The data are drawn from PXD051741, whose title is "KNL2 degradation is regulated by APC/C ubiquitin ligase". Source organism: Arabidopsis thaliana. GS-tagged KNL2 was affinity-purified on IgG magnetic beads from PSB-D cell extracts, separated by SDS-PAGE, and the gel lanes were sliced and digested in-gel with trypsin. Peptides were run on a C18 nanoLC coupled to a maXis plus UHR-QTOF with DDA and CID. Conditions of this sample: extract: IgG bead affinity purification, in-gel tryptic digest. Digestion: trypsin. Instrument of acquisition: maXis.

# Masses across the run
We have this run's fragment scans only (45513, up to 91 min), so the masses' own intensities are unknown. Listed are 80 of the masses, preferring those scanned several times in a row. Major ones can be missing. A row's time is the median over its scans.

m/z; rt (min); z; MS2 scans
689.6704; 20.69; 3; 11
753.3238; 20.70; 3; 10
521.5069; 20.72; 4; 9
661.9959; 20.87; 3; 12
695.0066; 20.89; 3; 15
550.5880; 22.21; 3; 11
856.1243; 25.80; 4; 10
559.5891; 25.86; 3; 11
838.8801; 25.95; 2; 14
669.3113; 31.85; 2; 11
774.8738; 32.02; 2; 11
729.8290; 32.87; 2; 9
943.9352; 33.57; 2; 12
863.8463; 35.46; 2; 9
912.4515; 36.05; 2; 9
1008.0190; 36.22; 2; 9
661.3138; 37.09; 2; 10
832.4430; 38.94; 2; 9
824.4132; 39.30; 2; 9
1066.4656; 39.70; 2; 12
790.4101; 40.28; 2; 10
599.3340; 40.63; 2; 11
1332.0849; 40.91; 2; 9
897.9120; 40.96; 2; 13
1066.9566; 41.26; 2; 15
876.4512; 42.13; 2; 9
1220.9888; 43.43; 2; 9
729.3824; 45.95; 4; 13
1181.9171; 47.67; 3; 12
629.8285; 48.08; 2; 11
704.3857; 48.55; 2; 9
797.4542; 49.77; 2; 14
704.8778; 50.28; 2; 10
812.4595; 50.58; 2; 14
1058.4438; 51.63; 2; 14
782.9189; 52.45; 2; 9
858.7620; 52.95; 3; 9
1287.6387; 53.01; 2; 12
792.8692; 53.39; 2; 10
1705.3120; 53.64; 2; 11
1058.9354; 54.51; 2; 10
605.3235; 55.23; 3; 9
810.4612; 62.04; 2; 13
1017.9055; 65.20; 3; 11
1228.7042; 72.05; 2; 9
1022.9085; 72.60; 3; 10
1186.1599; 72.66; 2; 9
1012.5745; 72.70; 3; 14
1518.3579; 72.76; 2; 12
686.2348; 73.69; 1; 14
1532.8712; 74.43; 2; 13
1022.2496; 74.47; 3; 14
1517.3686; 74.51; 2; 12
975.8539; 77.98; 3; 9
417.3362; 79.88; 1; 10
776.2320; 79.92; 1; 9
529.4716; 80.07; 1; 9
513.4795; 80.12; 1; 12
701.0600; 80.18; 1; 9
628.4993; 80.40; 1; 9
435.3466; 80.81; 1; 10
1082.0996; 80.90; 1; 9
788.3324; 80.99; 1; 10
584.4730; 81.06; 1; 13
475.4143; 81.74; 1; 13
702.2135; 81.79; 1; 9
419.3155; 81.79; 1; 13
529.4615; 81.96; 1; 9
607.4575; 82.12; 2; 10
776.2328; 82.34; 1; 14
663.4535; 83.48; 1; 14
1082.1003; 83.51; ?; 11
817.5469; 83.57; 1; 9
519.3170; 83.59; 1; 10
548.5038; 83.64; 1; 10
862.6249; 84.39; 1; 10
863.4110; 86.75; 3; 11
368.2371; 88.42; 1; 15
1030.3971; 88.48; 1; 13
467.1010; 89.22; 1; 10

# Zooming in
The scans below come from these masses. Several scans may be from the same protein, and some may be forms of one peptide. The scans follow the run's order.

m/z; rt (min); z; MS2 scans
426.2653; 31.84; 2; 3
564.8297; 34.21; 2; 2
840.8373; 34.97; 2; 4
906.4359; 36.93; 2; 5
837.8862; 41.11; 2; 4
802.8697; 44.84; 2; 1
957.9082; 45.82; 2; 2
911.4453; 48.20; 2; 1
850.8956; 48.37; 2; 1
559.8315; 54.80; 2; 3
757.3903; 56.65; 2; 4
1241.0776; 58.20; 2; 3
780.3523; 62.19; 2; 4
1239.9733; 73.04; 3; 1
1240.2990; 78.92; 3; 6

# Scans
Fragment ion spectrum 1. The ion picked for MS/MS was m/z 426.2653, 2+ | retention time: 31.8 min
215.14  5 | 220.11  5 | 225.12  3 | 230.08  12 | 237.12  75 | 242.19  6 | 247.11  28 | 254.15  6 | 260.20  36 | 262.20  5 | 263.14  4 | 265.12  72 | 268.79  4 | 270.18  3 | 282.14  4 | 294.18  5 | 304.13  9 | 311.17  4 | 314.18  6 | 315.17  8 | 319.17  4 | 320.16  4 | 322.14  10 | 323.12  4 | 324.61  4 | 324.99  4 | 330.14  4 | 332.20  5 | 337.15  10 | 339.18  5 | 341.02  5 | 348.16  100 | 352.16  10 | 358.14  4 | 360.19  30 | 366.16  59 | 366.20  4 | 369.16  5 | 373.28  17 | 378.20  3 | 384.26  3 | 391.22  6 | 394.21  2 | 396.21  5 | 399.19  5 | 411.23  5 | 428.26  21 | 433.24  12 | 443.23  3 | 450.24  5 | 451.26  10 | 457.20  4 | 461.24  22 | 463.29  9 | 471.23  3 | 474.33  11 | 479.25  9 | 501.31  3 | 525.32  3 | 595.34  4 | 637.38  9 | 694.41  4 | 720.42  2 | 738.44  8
Fragment ions:
  260.20 y2
  373.28 y3
  474.33 y4
  637.38 y5
  738.44 y6
  215.14 b2
  378.20 b3
  479.25 b4
  242.19 y2-H2O
  720.42 y6-H2O
  360.19 b3-H2O
  461.24 b4-H2O
  451.26 a4
  348.16 internal-TYT-H2O
  366.16 internal-TYT
Potential peptides:
  ITYTLIK	secure
From: V-type proton ATPase catalytic subunit A (VHA-A, O23654)

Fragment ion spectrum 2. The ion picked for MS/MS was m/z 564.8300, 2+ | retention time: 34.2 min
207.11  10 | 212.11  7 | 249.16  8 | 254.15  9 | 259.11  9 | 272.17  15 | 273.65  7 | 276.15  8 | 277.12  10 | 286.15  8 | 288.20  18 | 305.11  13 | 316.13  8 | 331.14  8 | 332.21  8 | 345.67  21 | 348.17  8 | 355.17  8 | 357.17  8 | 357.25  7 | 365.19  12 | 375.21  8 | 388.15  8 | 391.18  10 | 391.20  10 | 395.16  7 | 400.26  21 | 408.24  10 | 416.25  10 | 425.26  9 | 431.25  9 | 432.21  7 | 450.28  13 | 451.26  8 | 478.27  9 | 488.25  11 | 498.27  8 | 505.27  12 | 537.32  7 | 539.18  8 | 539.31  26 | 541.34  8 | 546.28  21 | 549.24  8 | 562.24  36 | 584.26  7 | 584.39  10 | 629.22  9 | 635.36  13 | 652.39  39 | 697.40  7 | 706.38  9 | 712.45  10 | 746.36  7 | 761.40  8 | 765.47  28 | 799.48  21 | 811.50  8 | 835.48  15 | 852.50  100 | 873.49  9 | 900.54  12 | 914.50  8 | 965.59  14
Fragment ions:
  288.20 y2
  425.26 y3
  539.31 y4
  652.39 y5
  765.47 y6
  852.50 y7
  965.59 y8
  408.24 y3-NH3
  635.36 y5-NH3
  835.48 y7-NH3
  249.16 a2
Potential peptides:
  YLSILNHLR	secure
From: Galacturonosyltransferase 8 (GAUT8, Q9LSG3) (or a close relative)

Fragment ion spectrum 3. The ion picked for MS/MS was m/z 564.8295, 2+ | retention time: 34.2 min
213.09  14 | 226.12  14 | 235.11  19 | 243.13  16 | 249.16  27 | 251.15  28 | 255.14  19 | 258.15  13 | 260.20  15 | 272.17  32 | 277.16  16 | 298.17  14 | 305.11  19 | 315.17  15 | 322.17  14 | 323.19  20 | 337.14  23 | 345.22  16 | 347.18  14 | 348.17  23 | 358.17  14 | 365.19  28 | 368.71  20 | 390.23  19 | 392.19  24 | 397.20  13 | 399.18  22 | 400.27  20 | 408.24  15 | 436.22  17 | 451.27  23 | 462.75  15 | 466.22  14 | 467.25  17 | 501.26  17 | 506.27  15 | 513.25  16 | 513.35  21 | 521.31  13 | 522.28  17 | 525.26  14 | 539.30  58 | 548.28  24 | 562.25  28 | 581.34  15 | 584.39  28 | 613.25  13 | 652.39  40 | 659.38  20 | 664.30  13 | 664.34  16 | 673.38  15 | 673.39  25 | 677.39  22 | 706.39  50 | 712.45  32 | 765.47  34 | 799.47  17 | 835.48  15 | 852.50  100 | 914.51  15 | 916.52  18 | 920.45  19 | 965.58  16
The same precursor as scan 2 and at about the same time. The peaks in common include that scan's y4, y5, y6, y7 and y8.
Fragment ions:
  539.30 y4
  652.39 y5
  765.47 y6
  852.50 y7
  965.58 y8
  277.16 b2
  408.24 y3-NH3
  522.28 y4-NH3
  835.48 y7-NH3
  249.16 a2
  365.19 internal-LNH
Potential peptides:
  YLSILNHLR	secure
From: Galacturonosyltransferase 8 (GAUT8, Q9LSG3) (or a close relative)

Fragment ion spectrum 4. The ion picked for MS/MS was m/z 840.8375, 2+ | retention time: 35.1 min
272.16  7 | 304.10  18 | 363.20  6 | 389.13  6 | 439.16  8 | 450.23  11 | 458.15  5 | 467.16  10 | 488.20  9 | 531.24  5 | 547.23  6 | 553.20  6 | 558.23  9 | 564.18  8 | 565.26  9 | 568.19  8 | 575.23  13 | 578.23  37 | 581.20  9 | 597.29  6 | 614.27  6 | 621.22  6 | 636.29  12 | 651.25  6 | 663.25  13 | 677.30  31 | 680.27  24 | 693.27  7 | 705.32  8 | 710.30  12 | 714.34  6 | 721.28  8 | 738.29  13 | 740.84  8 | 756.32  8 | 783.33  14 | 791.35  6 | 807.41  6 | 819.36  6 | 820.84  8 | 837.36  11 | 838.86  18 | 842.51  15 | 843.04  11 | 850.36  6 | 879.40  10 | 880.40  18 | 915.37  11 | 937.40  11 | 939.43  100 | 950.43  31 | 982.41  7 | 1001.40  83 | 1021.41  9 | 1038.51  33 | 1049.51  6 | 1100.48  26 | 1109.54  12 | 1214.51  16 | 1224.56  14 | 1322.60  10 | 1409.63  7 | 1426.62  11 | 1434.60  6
Fragment ions:
  363.20 y3
  450.23 y4
  565.26 y5
  636.29 y6
  783.33 y7
  1001.40 y9
  1100.48 y10
  1214.51 y11
  1434.60 y13
  304.10 b3
  467.16 b4
  581.20 b5
  680.27 b6
  937.40 y9-CH4SO
  564.18 b5-NH3
  663.25 b6-NH3
  439.16 a4
Potential peptides:
  DMGYNVSMM[Oxidation]ADSTSR	probable
From: V-type proton ATPase catalytic subunit A (VHA-A, O23654)

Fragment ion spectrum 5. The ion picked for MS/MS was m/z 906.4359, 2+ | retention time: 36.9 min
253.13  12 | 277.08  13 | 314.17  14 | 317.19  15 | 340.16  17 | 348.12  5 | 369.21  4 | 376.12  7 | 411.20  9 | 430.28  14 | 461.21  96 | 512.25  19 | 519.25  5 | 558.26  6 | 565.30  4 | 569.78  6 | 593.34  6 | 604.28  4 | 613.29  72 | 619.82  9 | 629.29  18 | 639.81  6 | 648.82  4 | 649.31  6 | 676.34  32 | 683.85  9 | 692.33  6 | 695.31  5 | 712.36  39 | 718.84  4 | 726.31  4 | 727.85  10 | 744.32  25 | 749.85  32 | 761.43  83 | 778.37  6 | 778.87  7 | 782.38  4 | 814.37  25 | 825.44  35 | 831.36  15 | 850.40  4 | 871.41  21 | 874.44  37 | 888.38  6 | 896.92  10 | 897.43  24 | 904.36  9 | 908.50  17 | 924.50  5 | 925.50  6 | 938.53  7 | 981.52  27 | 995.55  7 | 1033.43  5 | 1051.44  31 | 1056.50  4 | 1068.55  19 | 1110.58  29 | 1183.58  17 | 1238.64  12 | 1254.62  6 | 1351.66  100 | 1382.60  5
Fragment ions:
  317.19 y3
  430.28 y4
  593.34 y5
  761.43 y7
  924.50 y8
  981.52 y9
  1068.55 y10
  1183.58 y11
  1254.62 y12
  1351.66 y13
  676.34 y13 2+
  749.85 y14 2+
  814.37 y15 2+
  314.17 b3
  461.21 b4
  558.26 b5
  629.29 b6
  744.32 b7
  831.36 b8
  888.38 b9
  1051.44 b10
  1382.60 b13
  782.38 y15-CH4SO 2+
  565.30 b6-CH4SO
  726.31 b7-H2O
  1033.43 b10-H2O
  874.44 prec-CH4SO 2+
  897.43 prec-H2O 2+
  277.08 internal-EM[Oxidation]
  348.12 internal-AEM[Oxidation]
Potential peptides:
  LAEM[Oxidation]PADSGYPAYLAAR	secure
From: V-type proton ATPase catalytic subunit A (VHA-A, O23654)

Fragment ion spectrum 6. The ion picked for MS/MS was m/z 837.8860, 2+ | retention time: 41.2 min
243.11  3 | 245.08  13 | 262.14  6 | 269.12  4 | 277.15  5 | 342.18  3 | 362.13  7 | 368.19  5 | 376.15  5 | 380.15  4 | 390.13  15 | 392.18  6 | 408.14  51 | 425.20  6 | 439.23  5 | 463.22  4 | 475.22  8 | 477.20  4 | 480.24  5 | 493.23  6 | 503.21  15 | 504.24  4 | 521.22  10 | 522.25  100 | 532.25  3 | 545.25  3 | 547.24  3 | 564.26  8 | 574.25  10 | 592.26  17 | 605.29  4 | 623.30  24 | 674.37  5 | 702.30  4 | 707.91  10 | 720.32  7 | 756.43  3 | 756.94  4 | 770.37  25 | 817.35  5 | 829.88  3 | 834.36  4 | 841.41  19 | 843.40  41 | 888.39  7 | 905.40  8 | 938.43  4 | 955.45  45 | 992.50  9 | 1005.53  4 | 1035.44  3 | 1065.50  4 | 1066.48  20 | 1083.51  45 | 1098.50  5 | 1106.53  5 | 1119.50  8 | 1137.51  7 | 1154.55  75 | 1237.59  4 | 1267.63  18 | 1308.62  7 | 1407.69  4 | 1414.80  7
Fragment ions:
  262.14 y2
  425.20 y3
  522.25 y4
  623.30 y5
  770.37 y6
  841.41 y7
  955.45 y8
  1083.51 y9
  1154.55 y10
  1267.63 y11
  245.08 b2
  408.14 b3
  521.22 b4
  592.26 b5
  720.32 b6
  834.36 b7
  905.40 b8
  504.24 y4-H2O
  605.29 y5-H2O
  938.43 y8-NH3
  1065.50 y9-H2O
  1066.48 y9-NH3
  1137.51 y10-NH3
  390.13 b3-H2O
  503.21 b4-H2O
  574.25 b5-H2O
  1035.44 b9-NH3
  380.15 a3
  493.23 a4
  564.26 a5
  243.11 internal-QN
  277.15 internal-YL
  376.15 internal-PYD
  392.18 internal-DYL
  463.22 internal-DYLA
  477.20 internal-TPYD
Potential peptides:
  EDYLAQNAFTPYDK	secure
From: V-type proton ATPase catalytic subunit A (VHA-A, O23654)

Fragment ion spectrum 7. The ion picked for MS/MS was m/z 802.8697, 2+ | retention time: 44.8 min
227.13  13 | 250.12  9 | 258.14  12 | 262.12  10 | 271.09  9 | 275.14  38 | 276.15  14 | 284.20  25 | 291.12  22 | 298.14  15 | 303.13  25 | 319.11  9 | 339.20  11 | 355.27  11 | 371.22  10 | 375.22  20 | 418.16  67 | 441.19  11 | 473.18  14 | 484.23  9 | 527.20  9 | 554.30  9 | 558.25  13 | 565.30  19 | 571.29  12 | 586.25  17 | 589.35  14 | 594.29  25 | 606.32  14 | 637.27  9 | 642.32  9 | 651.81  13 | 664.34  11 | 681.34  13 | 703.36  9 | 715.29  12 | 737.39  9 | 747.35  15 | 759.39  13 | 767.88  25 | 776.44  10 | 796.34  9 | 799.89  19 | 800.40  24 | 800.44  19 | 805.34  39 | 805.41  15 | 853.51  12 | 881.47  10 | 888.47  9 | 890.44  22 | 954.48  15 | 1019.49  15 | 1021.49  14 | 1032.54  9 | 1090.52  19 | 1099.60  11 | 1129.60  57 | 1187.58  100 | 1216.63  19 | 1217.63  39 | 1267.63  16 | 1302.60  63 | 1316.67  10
Fragment ions:
  276.15 y2
  375.22 y3
  589.35 y5
  890.44 y8
  1019.49 y9
  1090.52 y10
  1187.58 y11
  594.29 y11 2+
  1302.60 y12
  651.81 y12 2+
  303.13 b2
  418.16 b3
  586.25 b5
  715.29 b6
  258.14 y2-H2O
  275.14 a2
  298.14 internal-PAE
Potential peptides:
  [Delta:H(2)C(2)]-FEDPAEGEDTLVEK	probable
From: V-type proton ATPase catalytic subunit A (VHA-A, O23654)

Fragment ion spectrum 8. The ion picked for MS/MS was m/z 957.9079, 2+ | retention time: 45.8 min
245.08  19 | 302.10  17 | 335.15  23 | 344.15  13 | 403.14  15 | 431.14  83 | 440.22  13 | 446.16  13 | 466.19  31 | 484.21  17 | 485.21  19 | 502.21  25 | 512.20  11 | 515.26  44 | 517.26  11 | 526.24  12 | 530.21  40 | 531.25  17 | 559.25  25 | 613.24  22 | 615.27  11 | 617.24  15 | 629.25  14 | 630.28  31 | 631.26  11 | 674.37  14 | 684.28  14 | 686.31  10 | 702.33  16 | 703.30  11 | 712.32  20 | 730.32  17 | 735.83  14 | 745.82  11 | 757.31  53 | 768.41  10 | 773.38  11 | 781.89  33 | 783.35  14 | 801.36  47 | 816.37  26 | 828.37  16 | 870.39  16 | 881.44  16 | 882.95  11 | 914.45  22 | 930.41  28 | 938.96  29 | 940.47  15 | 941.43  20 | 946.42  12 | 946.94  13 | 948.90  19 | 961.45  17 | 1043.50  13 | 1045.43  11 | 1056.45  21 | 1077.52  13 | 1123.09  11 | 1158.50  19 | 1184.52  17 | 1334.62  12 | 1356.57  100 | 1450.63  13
Fragment ions:
  335.15 y2
  466.19 y3
  629.25 y4
  757.31 y5
  870.39 y6
  941.43 y7
  1056.45 y8
  1184.52 y9
  1356.57 y11
  828.37 y13 2+
  446.16 b4
  559.25 b5
  1045.43 b10
  1158.50 b11
  531.25 a5
  948.90 prec-H2O 2+
Potential peptides:
  GSDWLGDQDAIQYMC[Carbamidomethyl]R	secure
From: Succinate dehydrogenase [ubiquinone] flavoprotein subunit 1, mitochondrial (SDH1-1, O82663) (or a close relative)

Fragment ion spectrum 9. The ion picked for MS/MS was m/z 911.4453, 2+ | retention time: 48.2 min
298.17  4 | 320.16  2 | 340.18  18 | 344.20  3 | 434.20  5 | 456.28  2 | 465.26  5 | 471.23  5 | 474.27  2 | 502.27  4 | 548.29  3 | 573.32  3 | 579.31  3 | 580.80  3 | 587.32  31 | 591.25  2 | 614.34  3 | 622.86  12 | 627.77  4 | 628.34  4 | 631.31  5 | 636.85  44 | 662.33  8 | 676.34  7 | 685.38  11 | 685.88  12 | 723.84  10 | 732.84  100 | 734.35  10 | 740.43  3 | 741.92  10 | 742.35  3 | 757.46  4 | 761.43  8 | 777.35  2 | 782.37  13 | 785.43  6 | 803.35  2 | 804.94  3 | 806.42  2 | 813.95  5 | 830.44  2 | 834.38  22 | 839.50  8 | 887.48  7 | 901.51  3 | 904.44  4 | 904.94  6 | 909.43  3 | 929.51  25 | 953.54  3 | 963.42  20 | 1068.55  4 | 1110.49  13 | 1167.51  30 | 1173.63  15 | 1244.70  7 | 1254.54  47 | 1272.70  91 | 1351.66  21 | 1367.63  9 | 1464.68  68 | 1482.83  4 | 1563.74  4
Fragment ions: no assignments
Potential peptides: unidentified

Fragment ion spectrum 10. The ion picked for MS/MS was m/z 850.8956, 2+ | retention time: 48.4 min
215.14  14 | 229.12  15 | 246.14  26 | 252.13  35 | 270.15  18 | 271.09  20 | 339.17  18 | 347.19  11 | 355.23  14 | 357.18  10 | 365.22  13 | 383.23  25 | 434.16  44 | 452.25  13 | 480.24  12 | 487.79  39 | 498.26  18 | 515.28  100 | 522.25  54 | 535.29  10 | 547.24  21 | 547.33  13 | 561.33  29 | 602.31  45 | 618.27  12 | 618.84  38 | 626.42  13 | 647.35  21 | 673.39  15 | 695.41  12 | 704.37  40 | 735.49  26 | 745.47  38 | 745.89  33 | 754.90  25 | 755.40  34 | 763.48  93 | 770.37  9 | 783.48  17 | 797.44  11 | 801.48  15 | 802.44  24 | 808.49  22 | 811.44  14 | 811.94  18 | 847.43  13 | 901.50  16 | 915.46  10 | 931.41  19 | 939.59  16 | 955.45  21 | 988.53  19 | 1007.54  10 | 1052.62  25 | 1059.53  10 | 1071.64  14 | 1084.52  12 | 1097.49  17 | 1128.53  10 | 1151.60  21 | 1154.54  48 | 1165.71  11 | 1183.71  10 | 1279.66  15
Compared with scan 6, this peptide measures about 26.02 Da heavier. Shared peaks include scan 6's y4, y6, y8 and y10. Shifted by that mass: that scan's b2 to 271.09, b3 to 434.16, b4 to 547.24, b5 to 618.27, b8 to 931.41.
Fragment ions:
  522.25 y4
  770.37 y6
  955.45 y8
  1154.54 y10
  271.09 b2
  434.16 b3
  547.24 b4
  618.27 b5
  931.41 b8
Potential peptides:
  [Delta:H(2)C(2)]-EDYLAQNAFTPYDK	probable
From: V-type proton ATPase catalytic subunit A (VHA-A, O23654)

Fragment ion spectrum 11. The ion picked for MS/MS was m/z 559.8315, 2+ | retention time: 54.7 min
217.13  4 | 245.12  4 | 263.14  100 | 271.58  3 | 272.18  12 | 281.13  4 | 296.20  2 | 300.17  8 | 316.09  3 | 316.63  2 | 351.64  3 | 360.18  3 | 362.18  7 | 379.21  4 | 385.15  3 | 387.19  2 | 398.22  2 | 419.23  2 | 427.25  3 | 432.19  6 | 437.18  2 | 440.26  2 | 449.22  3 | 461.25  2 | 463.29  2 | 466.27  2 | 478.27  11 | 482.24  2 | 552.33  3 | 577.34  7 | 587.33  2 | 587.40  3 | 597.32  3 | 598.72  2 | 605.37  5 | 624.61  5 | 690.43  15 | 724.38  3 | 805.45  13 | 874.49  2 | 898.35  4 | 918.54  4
Fragment ions:
  379.21 y3
  478.27 y4
  577.34 y5
  690.43 y6
  805.45 y7
  918.54 y8
  362.18 y3-NH3
  461.25 y4-NH3
  296.20 b3-H2O
Potential peptides:
  SLLDIVVFGR	secure
From: Succinate dehydrogenase [ubiquinone] flavoprotein subunit 1, mitochondrial (SDH1-1, O82663) (or a close relative)

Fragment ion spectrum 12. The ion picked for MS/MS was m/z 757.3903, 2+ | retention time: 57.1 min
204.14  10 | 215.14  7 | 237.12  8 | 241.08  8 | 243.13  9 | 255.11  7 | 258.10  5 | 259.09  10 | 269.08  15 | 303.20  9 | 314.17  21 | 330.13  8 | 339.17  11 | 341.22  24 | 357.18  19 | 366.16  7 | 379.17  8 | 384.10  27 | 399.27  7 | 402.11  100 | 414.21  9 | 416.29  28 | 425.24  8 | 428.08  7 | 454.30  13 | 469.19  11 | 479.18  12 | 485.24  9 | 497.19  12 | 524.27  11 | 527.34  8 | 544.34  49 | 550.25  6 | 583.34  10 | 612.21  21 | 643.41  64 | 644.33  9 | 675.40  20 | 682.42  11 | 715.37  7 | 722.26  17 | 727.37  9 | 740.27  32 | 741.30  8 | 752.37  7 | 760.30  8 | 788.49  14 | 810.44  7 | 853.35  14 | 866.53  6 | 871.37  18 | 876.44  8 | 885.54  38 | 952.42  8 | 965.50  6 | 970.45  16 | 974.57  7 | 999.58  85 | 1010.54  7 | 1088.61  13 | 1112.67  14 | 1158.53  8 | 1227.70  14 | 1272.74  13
Fragment ions:
  204.14 y2
  303.20 y3
  416.29 y4
  544.34 y5
  643.41 y6
  885.54 y8
  999.58 y9
  1112.67 y10
  1227.70 y11
  402.11 b3
  871.37 b7
  970.45 b8
  399.27 y4-NH3
  269.08 b2-H2O
  384.10 b3-H2O
  497.19 b4-H2O
  612.21 b5-NH3
  740.27 b6-H2O
  853.35 b7-H2O
  952.42 b8-H2O
  259.09 a2
  215.14 internal-EI-CO
  243.13 internal-EI
  339.17 internal-LNE-H2O
  341.22 internal-IVQ
  357.18 internal-LNE
  454.30 internal-IVQL
Potential peptides:
  [Acetyl]-EDDLNEIVQLVGK	outside chance
From: V-type proton ATPase catalytic subunit A (VHA-A, O23654), if the peptide is right

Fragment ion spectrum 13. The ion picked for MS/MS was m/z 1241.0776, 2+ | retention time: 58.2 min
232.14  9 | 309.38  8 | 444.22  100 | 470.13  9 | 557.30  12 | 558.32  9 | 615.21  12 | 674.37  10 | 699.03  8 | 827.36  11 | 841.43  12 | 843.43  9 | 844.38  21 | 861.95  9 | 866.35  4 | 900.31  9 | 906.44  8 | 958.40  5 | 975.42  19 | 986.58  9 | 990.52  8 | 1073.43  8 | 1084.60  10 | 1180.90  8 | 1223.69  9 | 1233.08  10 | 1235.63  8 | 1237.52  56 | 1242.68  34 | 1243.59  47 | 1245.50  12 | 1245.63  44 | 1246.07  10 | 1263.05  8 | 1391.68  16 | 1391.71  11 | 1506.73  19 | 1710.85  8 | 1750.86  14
Fragment ions:
  232.14 y2
  444.22 y4
  557.30 y5
  906.44 y8
  1391.71 y12
  1506.73 y13
  1750.86 y15
  844.38 b8
  975.42 b9
  1237.52 b11
  615.21 b6-NH3
  827.36 b8-NH3
  958.40 b9-NH3
  1073.43 b10-NH3
Potential peptides:
  GNEMAEVLMDFPQLTM[Oxidation]TLPDGR	probable
From: V-type proton ATPase catalytic subunit A (VHA-A, O23654)

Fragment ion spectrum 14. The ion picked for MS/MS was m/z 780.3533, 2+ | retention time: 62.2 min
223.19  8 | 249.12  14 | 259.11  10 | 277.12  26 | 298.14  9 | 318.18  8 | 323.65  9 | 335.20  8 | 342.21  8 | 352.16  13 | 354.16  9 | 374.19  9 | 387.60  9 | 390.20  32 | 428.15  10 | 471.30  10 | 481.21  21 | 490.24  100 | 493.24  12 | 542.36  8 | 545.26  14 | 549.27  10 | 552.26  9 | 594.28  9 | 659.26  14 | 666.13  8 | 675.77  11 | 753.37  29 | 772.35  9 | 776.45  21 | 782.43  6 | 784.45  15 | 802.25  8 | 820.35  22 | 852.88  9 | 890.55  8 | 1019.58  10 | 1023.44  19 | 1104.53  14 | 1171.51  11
Fragment ions: no assignments
Potential peptides: no peptide assigned

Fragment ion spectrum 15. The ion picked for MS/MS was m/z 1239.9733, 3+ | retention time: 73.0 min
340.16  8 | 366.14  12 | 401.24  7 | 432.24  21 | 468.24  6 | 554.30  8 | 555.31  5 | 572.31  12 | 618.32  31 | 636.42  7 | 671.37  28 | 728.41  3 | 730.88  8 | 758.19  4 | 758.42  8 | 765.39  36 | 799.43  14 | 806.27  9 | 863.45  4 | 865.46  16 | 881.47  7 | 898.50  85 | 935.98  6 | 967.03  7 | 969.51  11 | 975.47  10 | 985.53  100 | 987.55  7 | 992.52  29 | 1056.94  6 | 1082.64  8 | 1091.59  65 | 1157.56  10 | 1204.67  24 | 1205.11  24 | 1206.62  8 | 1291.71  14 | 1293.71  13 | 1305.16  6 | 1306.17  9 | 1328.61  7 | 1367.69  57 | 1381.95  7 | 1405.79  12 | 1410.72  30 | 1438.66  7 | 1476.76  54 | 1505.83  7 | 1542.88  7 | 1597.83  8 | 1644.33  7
Fragment ions:
  432.24 y4
  618.32 y5
  765.39 y6
  992.52 y8
  1091.59 y9
  1204.67 y10
  1291.71 y11
  1505.83 y13
  1410.72 y27 2+
  572.31 b6
  671.37 b7
  799.43 b9
  898.50 b10
  985.53 b11
  340.16 b4-H2O
  554.30 b6-H2O
  881.47 b10-NH3
  401.24 internal-SVTI
Potential peptides:
  NGSVTIVGAVSPPGGDFSDPVTSATLSIVQVFWGLDK	probable
From: V-type proton ATPase catalytic subunit A (VHA-A, O23654)

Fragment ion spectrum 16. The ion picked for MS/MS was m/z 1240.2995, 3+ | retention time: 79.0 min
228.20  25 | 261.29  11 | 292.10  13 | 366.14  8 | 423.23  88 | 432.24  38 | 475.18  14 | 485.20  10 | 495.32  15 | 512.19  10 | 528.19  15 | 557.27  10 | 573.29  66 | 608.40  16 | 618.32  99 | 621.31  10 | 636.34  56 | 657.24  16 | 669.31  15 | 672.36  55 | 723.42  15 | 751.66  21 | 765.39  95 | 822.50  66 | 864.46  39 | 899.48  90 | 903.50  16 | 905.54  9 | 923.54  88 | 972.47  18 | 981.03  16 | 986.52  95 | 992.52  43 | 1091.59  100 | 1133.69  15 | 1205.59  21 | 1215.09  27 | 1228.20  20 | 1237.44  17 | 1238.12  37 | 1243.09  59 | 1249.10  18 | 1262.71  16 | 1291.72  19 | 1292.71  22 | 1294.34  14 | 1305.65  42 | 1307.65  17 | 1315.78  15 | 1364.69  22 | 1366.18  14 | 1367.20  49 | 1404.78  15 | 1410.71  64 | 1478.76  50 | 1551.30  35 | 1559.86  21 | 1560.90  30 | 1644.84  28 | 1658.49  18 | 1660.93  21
Compared with scan 15, this peptide measures about 0.98 Da heavier. The peaks in common include that scan's y4, y5, y6, y8, y9, y11 and y27 2+. Shifted by that mass: scan 15's b6 to 573.29, b7 to 672.36, b10 to 899.48, b11 to 986.52.
Fragment ions:
  432.24 y4
  618.32 y5
  765.39 y6
  864.46 y7
  992.52 y8
  1091.59 y9
  1291.72 y11
  1404.78 y12
  981.03 y18 2+
  1367.20 y26 2+
  1410.71 y27 2+
  573.29 b6
  672.36 b7
  899.48 b10
  986.52 b11
  1559.86 y14-NH3
  1292.71 y11 isotope
Potential peptides:
  N[Deamidated]GSVTIVGAVSPPGGDFSDPVTSATLSIVQVFWGLDK	favoured
From: V-type proton ATPase catalytic subunit A (VHA-A, O23654), if the peptide is right

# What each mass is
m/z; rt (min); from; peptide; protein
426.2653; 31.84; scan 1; ITYTLIK; VHA-A
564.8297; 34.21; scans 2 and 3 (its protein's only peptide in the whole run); YLSILNHLR; GAUT8 (or a close relative) (rests on one peptide)
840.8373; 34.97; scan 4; DMGYNVSMM[Oxidation]ADSTSR; VHA-A
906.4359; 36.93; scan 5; LAEM[Oxidation]PADSGYPAYLAAR; VHA-A
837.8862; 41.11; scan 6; EDYLAQNAFTPYDK; VHA-A
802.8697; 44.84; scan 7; [Delta:H(2)C(2)]-FEDPAEGEDTLVEK; VHA-A
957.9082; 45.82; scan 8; GSDWLGDQDAIQYMC[Carbamidomethyl]R; SDH1-1 (or a close relative)
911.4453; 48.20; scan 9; unknown; -
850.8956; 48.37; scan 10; [Delta:H(2)C(2)]-EDYLAQNAFTPYDK; VHA-A
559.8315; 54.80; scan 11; SLLDIVVFGR; SDH1-1 (or a close relative)
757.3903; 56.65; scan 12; [Acetyl]-EDDLNEIVQLVGK (only a guess); VHA-A, if the peptide is right
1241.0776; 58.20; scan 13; GNEMAEVLMDFPQLTM[Oxidation]TLPDGR; VHA-A
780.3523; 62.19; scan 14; unknown; -
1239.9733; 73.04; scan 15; NGSVTIVGAVSPPGGDFSDPVTSATLSIVQVFWGLDK; VHA-A
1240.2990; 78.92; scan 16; N[Deamidated]GSVTIVGAVSPPGGDFSDPVTSATLSIVQVFWGLDK (uncertain); VHA-A, if the peptide is right

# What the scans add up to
- Scans 1, 4, 5, 6, 7, 10, 13 and 15: 7 peptides of V-type proton ATPase catalytic subunit A (VHA-A, O23654). These scans cover residues 283-304, 342-356, 368-384, 404-440, 520-533, 569-575 and 590-603 of its 623 residues. Scans 12 and 16 may belong here too.
- Scans 8 and 11: 2 peptides of Succinate dehydrogenase [ubiquinone] flavoprotein subunit 1, mitochondrial (SDH1-1, O82663). These scans cover residues 117-132 and 446-455 of its 634 residues. Each could also come from a close relative.